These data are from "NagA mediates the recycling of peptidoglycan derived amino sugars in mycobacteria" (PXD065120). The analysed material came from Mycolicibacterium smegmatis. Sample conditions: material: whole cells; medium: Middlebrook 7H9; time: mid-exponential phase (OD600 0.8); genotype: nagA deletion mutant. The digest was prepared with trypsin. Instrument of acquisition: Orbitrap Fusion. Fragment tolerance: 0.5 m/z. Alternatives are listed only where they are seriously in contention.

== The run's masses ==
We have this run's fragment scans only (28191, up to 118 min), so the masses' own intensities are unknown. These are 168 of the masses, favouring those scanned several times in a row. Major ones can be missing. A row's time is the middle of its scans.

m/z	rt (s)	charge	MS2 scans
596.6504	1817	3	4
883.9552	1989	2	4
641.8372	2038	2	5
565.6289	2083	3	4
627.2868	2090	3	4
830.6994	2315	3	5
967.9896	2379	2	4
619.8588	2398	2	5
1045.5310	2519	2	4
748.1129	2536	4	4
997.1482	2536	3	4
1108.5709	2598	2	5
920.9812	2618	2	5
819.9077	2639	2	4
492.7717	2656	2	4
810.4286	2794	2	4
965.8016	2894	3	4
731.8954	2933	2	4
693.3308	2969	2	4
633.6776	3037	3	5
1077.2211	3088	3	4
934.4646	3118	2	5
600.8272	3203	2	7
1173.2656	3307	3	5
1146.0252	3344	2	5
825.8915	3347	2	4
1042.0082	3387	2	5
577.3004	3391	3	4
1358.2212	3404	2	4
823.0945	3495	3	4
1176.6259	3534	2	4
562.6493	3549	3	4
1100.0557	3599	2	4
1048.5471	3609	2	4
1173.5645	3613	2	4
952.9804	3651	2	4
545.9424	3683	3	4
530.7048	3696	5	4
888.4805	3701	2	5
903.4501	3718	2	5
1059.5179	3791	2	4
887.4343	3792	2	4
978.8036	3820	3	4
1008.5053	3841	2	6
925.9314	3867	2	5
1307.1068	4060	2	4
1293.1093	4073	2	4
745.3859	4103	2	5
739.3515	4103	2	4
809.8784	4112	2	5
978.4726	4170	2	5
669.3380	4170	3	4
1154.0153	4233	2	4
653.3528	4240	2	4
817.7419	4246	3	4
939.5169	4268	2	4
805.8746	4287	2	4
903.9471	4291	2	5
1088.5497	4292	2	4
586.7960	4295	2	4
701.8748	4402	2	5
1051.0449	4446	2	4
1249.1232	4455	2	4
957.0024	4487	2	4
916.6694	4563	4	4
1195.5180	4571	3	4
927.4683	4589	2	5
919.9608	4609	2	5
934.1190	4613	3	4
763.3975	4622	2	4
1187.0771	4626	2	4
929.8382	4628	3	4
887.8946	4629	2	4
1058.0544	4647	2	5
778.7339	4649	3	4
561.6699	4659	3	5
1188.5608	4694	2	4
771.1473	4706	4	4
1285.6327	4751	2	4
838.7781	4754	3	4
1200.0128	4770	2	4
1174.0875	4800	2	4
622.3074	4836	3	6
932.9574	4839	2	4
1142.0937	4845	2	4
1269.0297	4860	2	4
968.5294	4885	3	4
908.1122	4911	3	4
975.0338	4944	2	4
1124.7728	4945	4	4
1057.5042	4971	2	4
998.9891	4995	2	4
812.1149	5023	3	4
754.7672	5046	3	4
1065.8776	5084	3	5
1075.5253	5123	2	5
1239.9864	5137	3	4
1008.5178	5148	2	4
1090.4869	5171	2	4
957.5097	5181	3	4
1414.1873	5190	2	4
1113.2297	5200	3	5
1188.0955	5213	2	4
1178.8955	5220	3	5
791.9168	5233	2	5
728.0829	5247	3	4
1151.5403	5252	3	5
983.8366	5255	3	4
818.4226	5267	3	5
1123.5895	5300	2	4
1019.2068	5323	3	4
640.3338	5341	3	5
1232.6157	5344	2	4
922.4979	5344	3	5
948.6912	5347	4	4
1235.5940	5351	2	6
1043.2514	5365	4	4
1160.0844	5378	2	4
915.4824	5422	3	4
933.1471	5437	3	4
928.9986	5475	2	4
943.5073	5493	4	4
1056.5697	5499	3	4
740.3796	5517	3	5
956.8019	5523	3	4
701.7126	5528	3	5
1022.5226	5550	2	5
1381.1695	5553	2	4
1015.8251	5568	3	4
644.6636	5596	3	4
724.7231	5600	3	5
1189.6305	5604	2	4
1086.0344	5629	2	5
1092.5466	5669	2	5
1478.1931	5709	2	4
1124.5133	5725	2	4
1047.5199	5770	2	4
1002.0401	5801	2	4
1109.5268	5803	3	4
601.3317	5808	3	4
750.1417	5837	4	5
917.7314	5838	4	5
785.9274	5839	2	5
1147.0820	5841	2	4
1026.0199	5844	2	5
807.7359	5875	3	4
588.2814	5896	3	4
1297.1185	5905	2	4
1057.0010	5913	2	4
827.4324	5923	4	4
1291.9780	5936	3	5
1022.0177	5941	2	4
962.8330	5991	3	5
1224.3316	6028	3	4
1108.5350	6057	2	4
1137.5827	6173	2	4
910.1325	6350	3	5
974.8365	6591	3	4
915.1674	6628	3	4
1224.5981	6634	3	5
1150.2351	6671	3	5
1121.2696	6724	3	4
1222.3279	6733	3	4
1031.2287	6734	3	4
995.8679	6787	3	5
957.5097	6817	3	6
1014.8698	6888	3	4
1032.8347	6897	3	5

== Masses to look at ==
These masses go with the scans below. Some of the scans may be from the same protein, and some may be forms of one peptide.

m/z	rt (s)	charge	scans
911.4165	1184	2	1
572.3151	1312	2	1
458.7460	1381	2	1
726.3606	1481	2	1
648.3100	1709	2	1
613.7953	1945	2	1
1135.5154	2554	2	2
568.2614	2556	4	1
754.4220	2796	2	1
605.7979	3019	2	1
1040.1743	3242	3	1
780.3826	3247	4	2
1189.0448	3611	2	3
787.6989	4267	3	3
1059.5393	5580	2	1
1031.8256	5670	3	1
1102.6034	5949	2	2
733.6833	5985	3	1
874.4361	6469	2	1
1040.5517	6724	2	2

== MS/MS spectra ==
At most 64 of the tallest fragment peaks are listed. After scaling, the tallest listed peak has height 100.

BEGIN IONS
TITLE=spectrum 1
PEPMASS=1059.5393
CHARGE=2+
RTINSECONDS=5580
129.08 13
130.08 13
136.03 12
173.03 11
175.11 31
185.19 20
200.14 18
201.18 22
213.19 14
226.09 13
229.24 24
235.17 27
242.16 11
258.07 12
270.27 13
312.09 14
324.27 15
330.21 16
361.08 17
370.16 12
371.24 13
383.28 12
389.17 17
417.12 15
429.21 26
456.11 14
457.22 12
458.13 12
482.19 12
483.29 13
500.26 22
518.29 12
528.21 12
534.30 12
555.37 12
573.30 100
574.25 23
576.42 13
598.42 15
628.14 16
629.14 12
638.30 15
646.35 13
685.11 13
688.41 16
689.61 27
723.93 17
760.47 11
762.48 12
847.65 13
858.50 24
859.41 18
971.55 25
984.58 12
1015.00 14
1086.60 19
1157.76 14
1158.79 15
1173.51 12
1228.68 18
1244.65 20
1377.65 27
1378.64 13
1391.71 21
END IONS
Top hit: VEEAAQVYAADLGLDPTLSR
Match confidence: secure
Alternatives: nothing close
Source protein: Tetratricopeptide TPR_2 (MSMEI_3492, I7FER1)
Annotated peaks:
* 136.03 = Y immonium
* 175.11 = y1
* 201.18 = a2
* 229.24 = b2
* 330.21 = a3
* 429.21 = b4
* 482.19 = b5-H2O
* 500.26 = b5
* 555.37 = y5-H2O
* 573.30 = y5
* 574.25 = y5 13C
* 688.41 = y6
* 858.50 = y8
* 971.55 = y9
* 1086.60 = y10
* 1157.76 = y11
* 1228.68 = y12
* 1391.71 = y13

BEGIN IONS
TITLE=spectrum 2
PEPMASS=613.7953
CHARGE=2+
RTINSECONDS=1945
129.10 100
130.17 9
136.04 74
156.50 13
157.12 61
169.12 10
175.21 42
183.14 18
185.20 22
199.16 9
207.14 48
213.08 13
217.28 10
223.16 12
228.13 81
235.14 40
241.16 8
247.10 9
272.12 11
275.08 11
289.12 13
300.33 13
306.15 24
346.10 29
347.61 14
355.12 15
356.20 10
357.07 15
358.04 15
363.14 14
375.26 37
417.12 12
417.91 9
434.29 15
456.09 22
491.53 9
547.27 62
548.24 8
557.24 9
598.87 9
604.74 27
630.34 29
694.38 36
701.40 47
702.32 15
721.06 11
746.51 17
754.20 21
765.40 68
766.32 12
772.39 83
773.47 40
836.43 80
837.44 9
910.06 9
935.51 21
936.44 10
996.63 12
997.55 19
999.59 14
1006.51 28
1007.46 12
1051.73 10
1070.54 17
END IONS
Top hit: GVAYAAM[Oxidation]GDLSR
Match confidence: secure
Alternatives: nothing close
Source protein: Tetratricopeptide TPR_2 (MSMEI_3492, I7FER1)
Annotated peaks:
* 129.10 = a2
* 136.04 = Y immonium
* 157.12 = b2
* 175.21 = y1
* 228.13 = b3
* 363.14 = a4
* 375.26 = y3
* 434.29 = a5
* 547.27 = y5
* 548.24 = y5 13C
* 604.74 = p-H2O++
* 694.38 = y6
* 765.40 = y7
* 766.32 = y7 13C
* 836.43 = y8
* 837.44 = y8 13C
* 999.59 = y9
* 1070.54 = y10

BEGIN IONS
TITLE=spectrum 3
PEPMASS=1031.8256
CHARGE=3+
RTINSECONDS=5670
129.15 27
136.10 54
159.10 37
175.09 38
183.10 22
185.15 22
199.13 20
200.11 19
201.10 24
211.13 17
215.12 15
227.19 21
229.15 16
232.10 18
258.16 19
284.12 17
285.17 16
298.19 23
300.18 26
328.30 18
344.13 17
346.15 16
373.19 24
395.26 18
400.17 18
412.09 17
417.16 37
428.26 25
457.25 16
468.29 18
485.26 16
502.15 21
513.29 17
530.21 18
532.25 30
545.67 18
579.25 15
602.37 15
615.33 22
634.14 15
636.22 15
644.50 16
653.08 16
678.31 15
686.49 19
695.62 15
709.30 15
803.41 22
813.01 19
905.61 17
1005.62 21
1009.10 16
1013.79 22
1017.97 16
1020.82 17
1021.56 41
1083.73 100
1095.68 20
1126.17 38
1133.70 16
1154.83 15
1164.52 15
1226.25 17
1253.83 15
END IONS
Top hit: WDDLIAEPLPSDQALYC[Carbamidomethyl]TTTATVHYGR
Match confidence: probable
Alternatives: nothing close
Source protein: Tetratricopeptide TPR_2 (MSMEI_3492, I7FER1)
Annotated peaks:
* 136.10 = Y immonium
* 159.10 = W immonium
* 175.09 = y1
* 215.12 = y2-NH3
* 232.10 = y2
* 284.12 = b2-H2O
* 395.26 = y3
* 417.16 = b3
* 530.21 = b4
* 532.25 = y4
* 615.33 = a5
* 803.41 = y7
* 905.61 = b16-H2O++
* 1005.62 = y9
* 1095.68 = b19++
* 1126.17 = y20++
* 1226.25 = y22++

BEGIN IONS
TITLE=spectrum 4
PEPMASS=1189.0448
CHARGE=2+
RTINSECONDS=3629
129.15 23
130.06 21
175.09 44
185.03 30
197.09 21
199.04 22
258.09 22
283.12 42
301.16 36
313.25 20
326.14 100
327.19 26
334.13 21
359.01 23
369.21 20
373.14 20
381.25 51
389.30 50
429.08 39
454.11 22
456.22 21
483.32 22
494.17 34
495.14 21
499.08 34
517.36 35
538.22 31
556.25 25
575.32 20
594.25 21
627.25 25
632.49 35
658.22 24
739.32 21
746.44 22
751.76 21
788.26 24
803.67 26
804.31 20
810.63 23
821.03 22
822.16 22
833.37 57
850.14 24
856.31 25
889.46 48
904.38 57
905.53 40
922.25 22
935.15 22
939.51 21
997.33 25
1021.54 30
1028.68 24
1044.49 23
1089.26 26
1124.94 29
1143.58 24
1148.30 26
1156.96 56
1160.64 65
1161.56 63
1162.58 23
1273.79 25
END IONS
Top hit: QGDPLDTETM[Oxidation]IGAQASNDQLEK
Match confidence: secure
Alternatives: nothing close
Source protein: Probable aldehyde dehydrogenase (MSMEG_1543, A0QSN7)
Annotated peaks:
* 129.15 = y1-H2O
* 283.12 = b3-H2O
* 301.16 = b3
* 381.25 = b4-NH3
* 389.30 = y3
* 483.32 = a5
* 517.36 = y4
* 632.49 = y5
* 746.44 = y6
* 833.37 = y7
* 856.31 = b8
* 904.38 = y8
* 905.53 = y8 13C
* 939.51 = b9-H2O
* 1143.58 = y11-NH3
* 1160.64 = y11
* 1273.79 = y12

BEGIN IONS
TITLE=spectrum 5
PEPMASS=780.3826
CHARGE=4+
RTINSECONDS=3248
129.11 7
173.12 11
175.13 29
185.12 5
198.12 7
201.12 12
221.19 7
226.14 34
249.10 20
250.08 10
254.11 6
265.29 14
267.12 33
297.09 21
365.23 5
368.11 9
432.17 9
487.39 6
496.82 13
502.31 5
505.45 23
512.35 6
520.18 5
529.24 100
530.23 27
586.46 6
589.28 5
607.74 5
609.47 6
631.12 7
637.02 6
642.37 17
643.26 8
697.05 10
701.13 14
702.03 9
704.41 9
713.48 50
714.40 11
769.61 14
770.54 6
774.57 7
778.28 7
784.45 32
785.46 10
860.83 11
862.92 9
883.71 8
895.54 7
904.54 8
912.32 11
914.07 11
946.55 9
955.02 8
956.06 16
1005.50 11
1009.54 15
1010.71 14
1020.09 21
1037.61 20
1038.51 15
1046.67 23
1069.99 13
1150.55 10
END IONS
Top hit: EHPGVLHLYIHTM[Oxidation]EM[Oxidation]STTPQAALPAADR
Match confidence: secure
Alternatives: nothing close
Source protein: Tetratricopeptide TPR_2 (MSMEI_3492, I7FER1)
Annotated peaks:
* 175.13 = y1
* 249.10 = b2-H2O
* 265.29 = y5++
* 267.12 = b2
* 432.17 = y4
* 502.31 = b5-H2O
* 505.45 = y10++
* 512.35 = y5-NH3
* 520.18 = b5
* 529.24 = y5
* 530.23 = y5 13C
* 642.37 = y6
* 643.26 = y6 13C
* 713.48 = y7
* 714.40 = y7 13C
* 784.45 = y8
* 785.46 = y8 13C
* 895.54 = y9-NH3
* 912.32 = y17++ or y9
* 1009.54 = y10
* 1046.67 = b18-H2O++ or b9

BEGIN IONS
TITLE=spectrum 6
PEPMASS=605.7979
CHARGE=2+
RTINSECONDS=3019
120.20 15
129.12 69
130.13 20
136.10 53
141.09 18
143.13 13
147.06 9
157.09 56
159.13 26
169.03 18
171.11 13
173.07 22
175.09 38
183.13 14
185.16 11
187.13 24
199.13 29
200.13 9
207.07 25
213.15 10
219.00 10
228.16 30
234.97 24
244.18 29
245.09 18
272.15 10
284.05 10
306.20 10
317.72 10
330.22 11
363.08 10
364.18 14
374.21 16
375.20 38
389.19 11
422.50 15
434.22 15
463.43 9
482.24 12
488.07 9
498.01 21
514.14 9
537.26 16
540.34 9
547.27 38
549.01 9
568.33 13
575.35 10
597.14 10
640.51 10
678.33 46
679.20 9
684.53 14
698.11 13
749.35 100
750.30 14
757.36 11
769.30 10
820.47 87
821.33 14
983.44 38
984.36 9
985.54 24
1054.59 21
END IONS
Relative to scan 2, the neutral mass is about 15.99 Da lighter. The peaks in common include that scan's b2, b3, y1, y3 and y5. Moved by the same mass: that scan's y6 to 678.33, y7 to 749.35, y8 to 820.47, y9 to 983.44, y10 to 1054.59.
Top hit: GVAYAAMGDLSR
Match confidence: secure
Alternatives: nothing close
Source protein: Tetratricopeptide TPR_2 (MSMEI_3492, I7FER1)
Annotated peaks:
* 129.12 = a2
* 136.10 = Y immonium
* 157.09 = b2
* 175.09 = y1
* 228.16 = b3
* 375.20 = y3
* 434.22 = a5
* 547.27 = y5
* 678.33 = y6
* 679.20 = y6 13C
* 749.35 = y7
* 750.30 = y7 13C
* 820.47 = y8
* 821.33 = y8 13C
* 983.44 = y9
* 984.36 = y9 13C
* 1054.59 = y10

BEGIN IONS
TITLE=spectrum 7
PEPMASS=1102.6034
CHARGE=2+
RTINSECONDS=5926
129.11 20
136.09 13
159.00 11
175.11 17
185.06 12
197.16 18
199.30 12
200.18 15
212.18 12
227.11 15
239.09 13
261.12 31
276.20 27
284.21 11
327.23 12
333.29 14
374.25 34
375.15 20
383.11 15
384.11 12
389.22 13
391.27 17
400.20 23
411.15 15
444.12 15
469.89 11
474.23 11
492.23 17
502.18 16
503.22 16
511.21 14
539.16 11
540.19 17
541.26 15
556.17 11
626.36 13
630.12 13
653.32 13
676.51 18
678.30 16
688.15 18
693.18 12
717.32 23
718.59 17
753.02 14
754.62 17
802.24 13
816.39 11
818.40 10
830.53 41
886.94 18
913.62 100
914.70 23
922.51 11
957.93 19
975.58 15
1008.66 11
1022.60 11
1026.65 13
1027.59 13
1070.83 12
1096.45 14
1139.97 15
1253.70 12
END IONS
Top hit: LIM[Oxidation]QYASQNLIPVTLELGGK
Match confidence: secure
Alternatives: nothing close
Source protein: Probable aldehyde dehydrogenase (MSMEG_1543, A0QSN7)
Annotated peaks:
* 129.11 = y1-H2O
* 136.09 = Y immonium
* 199.30 = a2
* 227.11 = b2
* 261.12 = y3
* 374.25 = y4 or b3
* 474.23 = a4
* 502.18 = b4
* 717.32 = y7
* 816.39 = y8
* 913.62 = y9
* 914.70 = y9 13C
* 1026.65 = y10
* 1253.70 = y12

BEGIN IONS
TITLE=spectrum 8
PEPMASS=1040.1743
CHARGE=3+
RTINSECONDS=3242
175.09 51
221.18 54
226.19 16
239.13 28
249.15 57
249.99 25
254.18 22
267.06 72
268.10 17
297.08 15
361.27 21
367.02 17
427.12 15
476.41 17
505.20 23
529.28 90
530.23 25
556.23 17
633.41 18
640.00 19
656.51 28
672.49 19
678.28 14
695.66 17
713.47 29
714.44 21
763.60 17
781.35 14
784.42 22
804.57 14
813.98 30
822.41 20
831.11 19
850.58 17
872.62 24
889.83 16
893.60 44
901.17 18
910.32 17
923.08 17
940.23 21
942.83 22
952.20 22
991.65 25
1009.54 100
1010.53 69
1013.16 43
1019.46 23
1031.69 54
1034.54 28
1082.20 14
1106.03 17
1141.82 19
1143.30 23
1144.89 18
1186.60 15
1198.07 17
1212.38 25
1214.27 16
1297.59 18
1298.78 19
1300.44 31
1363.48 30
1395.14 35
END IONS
Same neutral mass as scan 5, at another charge and at about the same time. Recurring here: that scan's b2, y1, y5, y7, y8 and y10.
Top hit: EHPGVLHLYIHTM[Oxidation]EM[Oxidation]STTPQAALPAADR
Match confidence: probable
Alternatives: nothing close
Source protein: Tetratricopeptide TPR_2 (MSMEI_3492, I7FER1)
Annotated peaks:
* 175.09 = y1
* 239.13 = a2
* 249.15 = b2-H2O
* 267.06 = b2
* 361.27 = y3
* 529.28 = y5
* 530.23 = y5 13C
* 633.41 = b6
* 713.47 = y7
* 784.42 = y8
* 1009.54 = y10
* 1010.53 = y10 13C
* 1034.54 = p-H2O+++
* 1298.78 = y13
* 1300.44 = y23++

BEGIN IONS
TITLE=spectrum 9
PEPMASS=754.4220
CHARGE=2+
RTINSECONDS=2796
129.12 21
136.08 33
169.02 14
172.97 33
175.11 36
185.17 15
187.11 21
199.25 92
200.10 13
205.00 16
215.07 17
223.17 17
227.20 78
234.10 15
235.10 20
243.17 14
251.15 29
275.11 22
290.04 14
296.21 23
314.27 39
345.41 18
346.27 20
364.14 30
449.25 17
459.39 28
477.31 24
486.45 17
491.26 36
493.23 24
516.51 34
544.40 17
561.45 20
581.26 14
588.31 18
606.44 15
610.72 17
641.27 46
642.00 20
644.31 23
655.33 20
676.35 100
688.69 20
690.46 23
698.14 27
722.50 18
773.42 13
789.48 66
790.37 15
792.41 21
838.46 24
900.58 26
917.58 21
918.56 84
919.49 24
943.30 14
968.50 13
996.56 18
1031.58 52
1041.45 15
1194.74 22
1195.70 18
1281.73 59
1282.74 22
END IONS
Top hit: ILSYIEIGKSEGAK
Match confidence: secure
Alternatives: nothing close
Source protein: Probable aldehyde dehydrogenase (MSMEG_1543, A0QSN7)
Annotated peaks:
* 129.12 = y1-H2O
* 136.08 = Y immonium
* 199.25 = a2
* 227.20 = b2
* 275.11 = y3
* 296.21 = b3-H2O
* 314.27 = b3
* 449.25 = a4
* 459.39 = b4-H2O
* 477.31 = b4
* 491.26 = y5
* 516.51 = y10++
* 641.27 = y12++
* 676.35 = y7
* 698.14 = y13++
* 789.48 = y8
* 790.37 = y8 13C
* 918.56 = y9
* 919.49 = y9 13C
* 1031.58 = y10
* 1194.74 = y11
* 1195.70 = y11 13C
* 1281.73 = y12
* 1282.74 = y12 13C

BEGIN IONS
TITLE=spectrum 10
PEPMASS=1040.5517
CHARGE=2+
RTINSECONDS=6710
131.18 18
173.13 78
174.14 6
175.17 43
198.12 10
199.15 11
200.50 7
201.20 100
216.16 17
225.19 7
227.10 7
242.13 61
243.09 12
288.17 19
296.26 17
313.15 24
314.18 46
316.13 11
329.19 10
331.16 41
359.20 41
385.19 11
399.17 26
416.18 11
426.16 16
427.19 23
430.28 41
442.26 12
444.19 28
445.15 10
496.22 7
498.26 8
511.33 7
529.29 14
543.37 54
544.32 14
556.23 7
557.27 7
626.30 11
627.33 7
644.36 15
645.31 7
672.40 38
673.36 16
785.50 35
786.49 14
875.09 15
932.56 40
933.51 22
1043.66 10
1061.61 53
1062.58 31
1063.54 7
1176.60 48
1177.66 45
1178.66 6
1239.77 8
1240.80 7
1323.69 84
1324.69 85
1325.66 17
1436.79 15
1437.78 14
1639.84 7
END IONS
Top hit: SLIQSDIFDEFLELAAIR
Match confidence: secure
Alternatives: nothing close
Source protein: Probable aldehyde dehydrogenase (MSMEG_1543, A0QSN7)
Annotated peaks:
* 173.13 = a2
* 175.17 = y1
* 201.20 = b2
* 288.17 = y2
* 296.26 = b3-H2O
* 314.18 = b3
* 359.20 = y3
* 430.28 = y4
* 442.26 = b4
* 511.33 = b5-H2O
* 529.29 = b5
* 543.37 = y5
* 544.32 = y5 13C
* 626.30 = b6-H2O
* 644.36 = b6
* 645.31 = b6 13C
* 672.40 = y6
* 673.36 = y6 13C
* 785.50 = y7
* 786.49 = y7 13C
* 875.09 = y15-H2O++
* 932.56 = y8
* 933.51 = y8 13C
* 1043.66 = y9-H2O
* 1061.61 = y9
* 1062.58 = y9 13C
* 1176.60 = y10
* 1323.69 = y11
* 1324.69 = y11 13C
* 1436.79 = y12
* 1437.78 = y12 13C

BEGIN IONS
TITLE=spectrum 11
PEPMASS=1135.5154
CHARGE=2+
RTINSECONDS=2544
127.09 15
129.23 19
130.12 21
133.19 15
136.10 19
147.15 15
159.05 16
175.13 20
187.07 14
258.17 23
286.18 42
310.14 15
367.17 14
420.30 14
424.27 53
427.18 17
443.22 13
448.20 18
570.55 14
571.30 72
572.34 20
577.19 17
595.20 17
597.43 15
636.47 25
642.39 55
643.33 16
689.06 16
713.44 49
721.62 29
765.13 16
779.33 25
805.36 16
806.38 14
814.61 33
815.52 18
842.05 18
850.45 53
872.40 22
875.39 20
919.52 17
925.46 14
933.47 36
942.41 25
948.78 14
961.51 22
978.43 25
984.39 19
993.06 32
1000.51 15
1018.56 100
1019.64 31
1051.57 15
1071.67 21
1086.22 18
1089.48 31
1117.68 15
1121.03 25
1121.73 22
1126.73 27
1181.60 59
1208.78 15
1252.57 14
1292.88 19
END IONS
Top hit: VWTNC[Carbamidomethyl]YHQYPAHAAFGGYK
Match confidence: secure
Alternatives: nothing close
Source protein: Probable aldehyde dehydrogenase (MSMEG_1543, A0QSN7)
Annotated peaks:
* 129.23 = y1-H2O
* 130.12 = y1-NH3
* 136.10 = Y immonium
* 147.15 = y1
* 159.05 = W immonium
* 258.17 = a2
* 286.18 = b2
* 310.14 = y2
* 367.17 = y3
* 424.27 = y4
* 571.30 = y5
* 572.34 = y5 13C
* 642.39 = y6
* 713.44 = y7
* 779.33 = b12++
* 850.45 = y8
* 933.47 = a7
* 942.41 = y16++
* 961.51 = b7
* 993.06 = y17++
* 1018.56 = y10
* 1019.64 = y10 13C
* 1086.22 = y18++
* 1089.48 = b8
* 1126.73 = p-H2O++
* 1181.60 = y11
* 1252.57 = b9

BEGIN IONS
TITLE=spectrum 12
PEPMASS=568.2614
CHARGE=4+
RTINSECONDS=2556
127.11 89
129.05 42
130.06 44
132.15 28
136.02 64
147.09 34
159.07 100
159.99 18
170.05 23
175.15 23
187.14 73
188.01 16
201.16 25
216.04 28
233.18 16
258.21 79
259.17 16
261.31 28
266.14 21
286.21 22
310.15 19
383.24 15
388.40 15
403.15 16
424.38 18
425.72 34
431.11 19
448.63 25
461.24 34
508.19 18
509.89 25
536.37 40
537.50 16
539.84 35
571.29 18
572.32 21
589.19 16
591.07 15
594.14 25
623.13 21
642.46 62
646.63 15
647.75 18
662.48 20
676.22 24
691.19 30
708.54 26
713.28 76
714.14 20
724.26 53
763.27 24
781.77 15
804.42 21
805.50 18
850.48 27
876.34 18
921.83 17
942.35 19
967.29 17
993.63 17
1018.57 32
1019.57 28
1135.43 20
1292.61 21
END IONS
Same neutral mass as scan 11, at another charge and at about the same time. Shared peaks include scan 11's y2, y4, y5, y6, y7, y8, y10 and y16++.
Top hit: VWTNC[Carbamidomethyl]YHQYPAHAAFGGYK
Match confidence: secure
Alternatives: nothing close
Source protein: Probable aldehyde dehydrogenase (MSMEG_1543, A0QSN7)
Annotated peaks:
* 129.05 = y1-H2O
* 136.02 = Y immonium
* 147.09 = y1
* 159.07 = W immonium
* 258.21 = a2
* 286.21 = b2
* 310.15 = y2
* 424.38 = y4
* 425.72 = y8++
* 461.24 = y9++
* 509.89 = y10++
* 571.29 = y5
* 642.46 = y6
* 662.48 = y17+++
* 713.28 = y7
* 714.14 = y7 13C
* 724.26 = y13++
* 850.48 = y8
* 942.35 = y16++
* 1018.57 = y10

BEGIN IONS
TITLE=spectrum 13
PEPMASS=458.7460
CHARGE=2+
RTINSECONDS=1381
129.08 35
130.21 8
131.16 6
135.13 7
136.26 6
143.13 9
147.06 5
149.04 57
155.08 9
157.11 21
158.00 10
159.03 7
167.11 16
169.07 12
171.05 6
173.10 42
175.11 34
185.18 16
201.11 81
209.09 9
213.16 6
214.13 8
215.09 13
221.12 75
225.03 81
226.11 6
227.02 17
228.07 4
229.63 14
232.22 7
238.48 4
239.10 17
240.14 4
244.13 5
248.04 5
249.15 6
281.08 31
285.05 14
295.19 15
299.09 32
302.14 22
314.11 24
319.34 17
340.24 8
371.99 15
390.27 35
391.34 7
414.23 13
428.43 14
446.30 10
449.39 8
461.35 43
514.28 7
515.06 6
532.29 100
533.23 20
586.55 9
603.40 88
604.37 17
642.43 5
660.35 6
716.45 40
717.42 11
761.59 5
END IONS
Top hit: AELAAAASGR
Match confidence: secure
Alternatives: nothing close
Source protein: Tetratricopeptide TPR_2 (MSMEI_3492, I7FER1)
Annotated peaks:
* 157.11 = y1-H2O
* 173.10 = a2
* 175.11 = y1
* 201.11 = b2
* 214.13 = y2-H2O
* 232.22 = y2
* 302.14 = y7++ or y3-NH3
* 314.11 = b3
* 319.34 = y3
* 390.27 = y4
* 391.34 = y4 13C
* 461.35 = y5
* 514.28 = y6-H2O
* 532.29 = y6
* 533.23 = y6 13C
* 603.40 = y7
* 604.37 = y7 13C
* 716.45 = y8
* 717.42 = y8 13C

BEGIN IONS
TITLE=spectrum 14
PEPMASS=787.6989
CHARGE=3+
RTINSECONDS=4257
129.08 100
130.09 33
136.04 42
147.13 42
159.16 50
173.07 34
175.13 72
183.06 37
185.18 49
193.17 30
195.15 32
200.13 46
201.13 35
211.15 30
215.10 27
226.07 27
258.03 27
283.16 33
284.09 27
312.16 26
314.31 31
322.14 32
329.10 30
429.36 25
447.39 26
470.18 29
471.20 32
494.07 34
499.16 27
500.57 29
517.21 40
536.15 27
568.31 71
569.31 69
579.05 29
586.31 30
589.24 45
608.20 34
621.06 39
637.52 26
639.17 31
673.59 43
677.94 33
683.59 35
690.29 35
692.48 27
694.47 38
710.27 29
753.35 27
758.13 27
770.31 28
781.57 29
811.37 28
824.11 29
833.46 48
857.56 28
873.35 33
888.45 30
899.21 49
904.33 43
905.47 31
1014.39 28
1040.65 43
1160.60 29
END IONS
Relative to scan 4, this peptide measures about 16.00 Da lighter. Shared peaks include scan 4's y4, y7, y8 and y11.
Top hit: QGDPLDTETMIGAQASNDQLEK
Match confidence: probable
Alternatives: nothing close
Source protein: Probable aldehyde dehydrogenase (MSMEG_1543, A0QSN7)
Annotated peaks:
* 129.08 = y1-H2O
* 147.13 = y1
* 258.03 = y2-H2O
* 499.16 = y4-H2O
* 517.21 = y4
* 637.52 = y12++
* 710.27 = b7-NH3
* 753.35 = y14++
* 833.46 = y7
* 904.33 = y8
* 905.47 = y8 13C
* 1014.39 = y9-H2O
* 1160.60 = y11

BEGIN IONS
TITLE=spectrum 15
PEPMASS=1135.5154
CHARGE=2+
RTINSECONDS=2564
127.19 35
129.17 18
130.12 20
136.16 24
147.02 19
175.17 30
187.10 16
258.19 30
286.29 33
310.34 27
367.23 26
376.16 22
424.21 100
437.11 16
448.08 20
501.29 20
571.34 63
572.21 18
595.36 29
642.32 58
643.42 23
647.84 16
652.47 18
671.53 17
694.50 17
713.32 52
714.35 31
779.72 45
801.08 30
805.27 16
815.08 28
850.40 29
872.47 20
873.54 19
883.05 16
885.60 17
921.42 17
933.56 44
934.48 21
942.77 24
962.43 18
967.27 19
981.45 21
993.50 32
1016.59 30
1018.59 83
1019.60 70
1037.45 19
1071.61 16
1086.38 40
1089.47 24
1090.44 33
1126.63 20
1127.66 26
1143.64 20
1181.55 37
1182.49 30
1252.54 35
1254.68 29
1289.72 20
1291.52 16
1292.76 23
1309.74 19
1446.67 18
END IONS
The same precursor as scan 11 and at about the same time. Shared peaks include scan 11's y4, y5, y6, y7, y8, y10, y11 and y18++.
Top hit: VWTNC[Carbamidomethyl]YHQYPAHAAFGGYK
Match confidence: secure
Alternatives: nothing close
Source protein: Probable aldehyde dehydrogenase (MSMEG_1543, A0QSN7)
Annotated peaks:
* 129.17 = y1-H2O
* 130.12 = y1-NH3
* 136.16 = Y immonium
* 147.02 = y1
* 258.19 = a2
* 286.29 = b2
* 367.23 = y3
* 424.21 = y4
* 501.29 = b4
* 571.34 = y5
* 572.21 = y5 13C
* 642.32 = y6
* 643.42 = y6 13C
* 713.32 = y7
* 714.35 = y7 13C
* 815.08 = b13++
* 850.40 = y8
* 885.60 = y15++
* 921.42 = y9
* 1018.59 = y10
* 1086.38 = y18++
* 1089.47 = b8
* 1126.63 = p-H2O++
* 1181.55 = y11
* 1182.49 = y11 13C
* 1252.54 = b9
* 1309.74 = y12
* 1446.67 = y13

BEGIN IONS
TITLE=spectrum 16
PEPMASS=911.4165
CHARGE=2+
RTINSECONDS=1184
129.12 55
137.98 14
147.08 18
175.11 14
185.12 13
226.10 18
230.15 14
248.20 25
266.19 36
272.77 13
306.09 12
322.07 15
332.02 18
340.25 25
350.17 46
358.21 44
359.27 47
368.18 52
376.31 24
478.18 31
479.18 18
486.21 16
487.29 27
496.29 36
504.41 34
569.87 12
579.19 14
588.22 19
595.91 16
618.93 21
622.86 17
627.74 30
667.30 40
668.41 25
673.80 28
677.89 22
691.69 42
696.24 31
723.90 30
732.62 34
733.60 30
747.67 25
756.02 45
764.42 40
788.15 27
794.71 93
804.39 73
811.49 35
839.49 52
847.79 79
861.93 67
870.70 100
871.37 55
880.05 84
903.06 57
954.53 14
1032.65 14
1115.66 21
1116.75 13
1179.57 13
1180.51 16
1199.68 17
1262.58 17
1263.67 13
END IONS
Top hit: ETHKM[Oxidation]M[Oxidation]LDHYQQTK
Match confidence: secure
Alternatives: nothing close
Source protein: Probable aldehyde dehydrogenase (MSMEG_1543, A0QSN7)
Annotated peaks:
* 129.12 = y1-H2O
* 147.08 = y1
* 230.15 = y2-H2O
* 248.20 = y2
* 340.25 = a3
* 350.17 = b3-H2O
* 368.18 = b3
* 376.31 = y3
* 478.18 = b4-H2O
* 486.21 = y4-H2O
* 487.29 = y4-NH3
* 496.29 = b4
* 504.41 = y4
* 667.30 = y5
* 723.90 = b11++
* 804.39 = y6
* 1032.65 = y8
* 1179.57 = y9

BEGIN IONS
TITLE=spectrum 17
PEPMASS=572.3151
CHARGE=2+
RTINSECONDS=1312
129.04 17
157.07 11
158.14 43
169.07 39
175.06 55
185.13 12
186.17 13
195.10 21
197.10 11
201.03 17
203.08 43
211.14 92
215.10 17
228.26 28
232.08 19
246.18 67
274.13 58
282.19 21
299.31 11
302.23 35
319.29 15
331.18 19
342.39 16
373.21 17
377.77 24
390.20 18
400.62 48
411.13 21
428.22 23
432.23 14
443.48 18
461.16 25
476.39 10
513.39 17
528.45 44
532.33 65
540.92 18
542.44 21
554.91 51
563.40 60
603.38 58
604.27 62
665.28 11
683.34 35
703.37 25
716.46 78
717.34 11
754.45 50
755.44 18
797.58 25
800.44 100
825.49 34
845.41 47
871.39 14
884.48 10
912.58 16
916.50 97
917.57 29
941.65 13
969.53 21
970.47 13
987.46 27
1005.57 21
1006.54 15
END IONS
Compared with scan 13, this peptide measures about 227.14 Da heavier. The peaks in common include scan 13's y1, y2, y3, y4, y5, y6, y7 and y8. Shifted by that mass: scan 13's b2 to 428.22 (b4 here).
Top hit: ARAELAAAASGR
Match confidence: secure
Alternatives: nothing close
Source protein: Tetratricopeptide TPR_2 (MSMEI_3492, I7FER1)
Annotated peaks:
* 157.07 = y1-H2O
* 175.06 = y1
* 211.14 = b2-NH3
* 215.10 = y2-NH3
* 228.26 = b2
* 232.08 = y2
* 282.19 = b3-NH3
* 299.31 = b3
* 302.23 = y7++
* 319.29 = y3
* 342.39 = b7++
* 373.21 = y4-NH3
* 377.77 = b8++
* 390.20 = y4
* 428.22 = b4
* 461.16 = y5
* 513.39 = a5
* 532.33 = y6
* 563.40 = p-H2O++
* 603.38 = y7
* 683.34 = b7
* 716.46 = y8
* 717.34 = y8 13C
* 754.45 = b8
* 755.44 = b8 13C
* 825.49 = b9
* 845.41 = y9
* 884.48 = a10
* 912.58 = b10
* 916.50 = y10
* 917.57 = y10 13C
* 969.53 = b11
* 970.47 = b11 13C

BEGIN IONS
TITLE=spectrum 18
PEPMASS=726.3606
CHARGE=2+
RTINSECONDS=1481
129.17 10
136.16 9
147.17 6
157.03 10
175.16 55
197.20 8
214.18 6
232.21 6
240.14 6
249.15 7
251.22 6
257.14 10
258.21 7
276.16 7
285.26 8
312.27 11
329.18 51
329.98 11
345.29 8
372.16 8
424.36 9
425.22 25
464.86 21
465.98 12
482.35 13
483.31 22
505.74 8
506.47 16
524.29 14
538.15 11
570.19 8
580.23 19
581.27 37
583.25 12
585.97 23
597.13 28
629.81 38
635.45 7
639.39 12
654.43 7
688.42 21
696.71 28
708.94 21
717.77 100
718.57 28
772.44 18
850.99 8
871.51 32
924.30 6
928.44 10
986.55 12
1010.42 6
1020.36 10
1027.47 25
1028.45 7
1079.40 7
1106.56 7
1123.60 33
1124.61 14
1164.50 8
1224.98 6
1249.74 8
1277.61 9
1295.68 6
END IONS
Top hit: RGDHDVAFEHLR
Match confidence: secure
Alternatives: nothing close
Source protein: Tetratricopeptide TPR_2 (MSMEI_3492, I7FER1)
Annotated peaks:
* 129.17 = a1
* 175.16 = y1
* 197.20 = b2-NH3
* 214.18 = b2
* 312.27 = b3-NH3
* 329.18 = b3
* 425.22 = y3
* 581.27 = b5
* 639.39 = b11++ or y11-H2O++
* 717.77 = p-H2O++
* 772.44 = y6
* 871.51 = y7
* 986.55 = y8
* 1010.42 = b9-NH3
* 1027.47 = b9
* 1028.45 = b9 13C
* 1106.56 = y9-NH3
* 1123.60 = y9
* 1124.61 = y9 13C
* 1164.50 = b10
* 1277.61 = b11
* 1295.68 = y11

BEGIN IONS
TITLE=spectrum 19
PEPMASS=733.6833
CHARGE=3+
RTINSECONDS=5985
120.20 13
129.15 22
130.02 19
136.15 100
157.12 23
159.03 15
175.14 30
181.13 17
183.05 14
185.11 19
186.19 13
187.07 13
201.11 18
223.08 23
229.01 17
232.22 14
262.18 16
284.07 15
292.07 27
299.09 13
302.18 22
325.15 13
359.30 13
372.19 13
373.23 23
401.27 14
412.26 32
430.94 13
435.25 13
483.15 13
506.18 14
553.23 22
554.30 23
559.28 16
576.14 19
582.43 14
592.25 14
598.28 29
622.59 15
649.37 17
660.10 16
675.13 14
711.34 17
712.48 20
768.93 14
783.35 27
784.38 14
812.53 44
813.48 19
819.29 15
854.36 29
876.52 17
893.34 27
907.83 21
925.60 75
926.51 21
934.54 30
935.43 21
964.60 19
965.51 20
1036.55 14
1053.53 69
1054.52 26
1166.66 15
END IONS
Top hit: SPNIFFNNVLAQADDYQDK
Match confidence: secure
Alternatives: nothing close
Source protein: Probable aldehyde dehydrogenase (MSMEG_1543, A0QSN7)
Annotated peaks:
* 120.20 = F immonium
* 129.15 = y1-H2O
* 136.15 = Y immonium
* 157.12 = a2
* 185.11 = b2
* 262.18 = y2
* 299.09 = b3
* 372.19 = y3-H2O
* 373.23 = y3-NH3
* 412.26 = b4
* 553.23 = y4
* 559.28 = b5
* 783.35 = y6
* 784.38 = y6 13C
* 854.36 = y7
* 934.54 = b8
* 935.43 = b8 13C
* 1053.53 = y9
* 1054.52 = y9 13C
* 1166.66 = y10

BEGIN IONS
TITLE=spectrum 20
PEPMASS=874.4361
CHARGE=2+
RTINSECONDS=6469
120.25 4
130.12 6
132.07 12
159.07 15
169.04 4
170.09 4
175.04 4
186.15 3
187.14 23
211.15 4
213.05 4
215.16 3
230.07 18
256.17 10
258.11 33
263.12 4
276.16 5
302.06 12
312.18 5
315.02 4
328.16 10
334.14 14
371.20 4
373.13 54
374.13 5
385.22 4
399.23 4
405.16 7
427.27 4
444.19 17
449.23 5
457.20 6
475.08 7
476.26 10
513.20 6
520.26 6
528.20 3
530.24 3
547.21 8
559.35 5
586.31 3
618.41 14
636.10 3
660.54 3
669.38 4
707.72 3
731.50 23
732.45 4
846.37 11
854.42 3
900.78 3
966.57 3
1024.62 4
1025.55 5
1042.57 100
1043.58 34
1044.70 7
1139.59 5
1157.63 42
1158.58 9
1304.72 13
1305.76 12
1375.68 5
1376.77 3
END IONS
Top hit: AWDAFDPVDLAASLTR
Match confidence: secure
Alternatives: nothing close
Source protein: Tetratricopeptide TPR_2 (MSMEI_3492, I7FER1)
Annotated peaks:
* 159.07 = W immonium
* 175.04 = y1
* 230.07 = a2
* 258.11 = b2
* 276.16 = y2
* 371.20 = y3-H2O
* 373.13 = b3
* 374.13 = b3 13C
* 444.19 = b4
* 476.26 = y4
* 530.24 = y5-NH3
* 547.21 = y5
* 618.41 = y6
* 731.50 = y7
* 732.45 = y7 13C
* 846.37 = y8
* 1024.62 = y10-H2O
* 1025.55 = y10-NH3
* 1042.57 = y10
* 1043.58 = y10 13C
* 1139.59 = y11-H2O
* 1157.63 = y11
* 1158.58 = y11 13C
* 1304.72 = y12
* 1305.76 = y12 13C
* 1375.68 = y13
* 1376.77 = y13 13C

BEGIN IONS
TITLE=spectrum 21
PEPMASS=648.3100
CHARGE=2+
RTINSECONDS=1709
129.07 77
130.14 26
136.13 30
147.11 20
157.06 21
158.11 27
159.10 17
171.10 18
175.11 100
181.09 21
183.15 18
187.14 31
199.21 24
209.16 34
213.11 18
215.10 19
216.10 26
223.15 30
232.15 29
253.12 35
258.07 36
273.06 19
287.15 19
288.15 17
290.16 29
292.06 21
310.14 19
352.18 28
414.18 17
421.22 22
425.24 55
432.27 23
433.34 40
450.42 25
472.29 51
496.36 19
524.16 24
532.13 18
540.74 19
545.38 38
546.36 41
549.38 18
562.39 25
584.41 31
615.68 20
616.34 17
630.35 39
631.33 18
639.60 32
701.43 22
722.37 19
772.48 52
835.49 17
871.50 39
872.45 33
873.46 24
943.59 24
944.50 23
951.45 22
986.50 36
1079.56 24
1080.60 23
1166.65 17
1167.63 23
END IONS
Relative to scan 18, the neutral mass is about 156.10 Da lighter. Recurring here: scan 18's y1, y3, y6, y7 and y8.
Top hit: GDHDVAFEHLR
Match confidence: secure
Alternatives: nothing close
Source protein: Tetratricopeptide TPR_2 (MSMEI_3492, I7FER1)
Annotated peaks:
* 157.06 = y1-H2O
* 158.11 = y1-NH3
* 175.11 = y1
* 292.06 = b3-H2O
* 310.14 = b3
* 425.24 = y3
* 524.16 = b5
* 562.39 = y9++
* 639.60 = p-H2O++
* 701.43 = y5
* 772.48 = y6
* 871.50 = y7
* 986.50 = y8

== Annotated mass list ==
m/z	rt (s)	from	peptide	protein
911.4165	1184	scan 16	ETHKM[Oxidation]M[Oxidation]LDHYQQTK	Probable aldehyde dehydrogenase (A0QSN7)
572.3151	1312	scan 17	ARAELAAAASGR	Tetratricopeptide TPR_2 (I7FER1)
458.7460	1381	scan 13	AELAAAASGR	Tetratricopeptide TPR_2 (I7FER1)
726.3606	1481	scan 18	RGDHDVAFEHLR	Tetratricopeptide TPR_2 (I7FER1)
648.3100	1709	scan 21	GDHDVAFEHLR	Tetratricopeptide TPR_2 (I7FER1)
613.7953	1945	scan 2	GVAYAAM[Oxidation]GDLSR	Tetratricopeptide TPR_2 (I7FER1)
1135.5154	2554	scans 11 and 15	VWTNC[Carbamidomethyl]YHQYPAHAAFGGYK	Probable aldehyde dehydrogenase (A0QSN7)
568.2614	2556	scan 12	VWTNC[Carbamidomethyl]YHQYPAHAAFGGYK	Probable aldehyde dehydrogenase (A0QSN7)
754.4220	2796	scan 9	ILSYIEIGKSEGAK	Probable aldehyde dehydrogenase (A0QSN7)
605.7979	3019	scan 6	GVAYAAMGDLSR	Tetratricopeptide TPR_2 (I7FER1)
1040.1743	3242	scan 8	EHPGVLHLYIHTM[Oxidation]EM[Oxidation]STTPQAALPAADR	Tetratricopeptide TPR_2 (I7FER1)
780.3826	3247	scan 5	EHPGVLHLYIHTM[Oxidation]EM[Oxidation]STTPQAALPAADR	Tetratricopeptide TPR_2 (I7FER1)
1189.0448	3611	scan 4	QGDPLDTETM[Oxidation]IGAQASNDQLEK	Probable aldehyde dehydrogenase (A0QSN7)
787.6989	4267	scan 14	QGDPLDTETMIGAQASNDQLEK	Probable aldehyde dehydrogenase (A0QSN7)
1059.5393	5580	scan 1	VEEAAQVYAADLGLDPTLSR	Tetratricopeptide TPR_2 (I7FER1)
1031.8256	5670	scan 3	WDDLIAEPLPSDQALYC[Carbamidomethyl]TTTATVHYGR	Tetratricopeptide TPR_2 (I7FER1)
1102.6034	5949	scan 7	LIM[Oxidation]QYASQNLIPVTLELGGK	Probable aldehyde dehydrogenase (A0QSN7)
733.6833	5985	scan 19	SPNIFFNNVLAQADDYQDK	Probable aldehyde dehydrogenase (A0QSN7)
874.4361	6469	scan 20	AWDAFDPVDLAASLTR	Tetratricopeptide TPR_2 (I7FER1)
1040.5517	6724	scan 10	SLIQSDIFDEFLELAAIR	Probable aldehyde dehydrogenase (A0QSN7)

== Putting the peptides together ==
- Scans 1, 2, 3, 5, 6, 8, 13, 17, 18, 20 and 21: 9 peptides of Tetratricopeptide TPR_2 (MSMEI_3492, I7FER1). These scans cover residues 94-121, 220-247, 367-405, 450-461 and 496-515 of its 577 residues.
- Scans 4, 7, 9, 10, 11, 12, 14, 15, 16 and 19: 7 peptides of Probable aldehyde dehydrogenase (MSMEG_1543, A0QSN7). These scans cover residues 255-293, 315-332, 338-373, 462-480 and 487-500 of its 514 residues.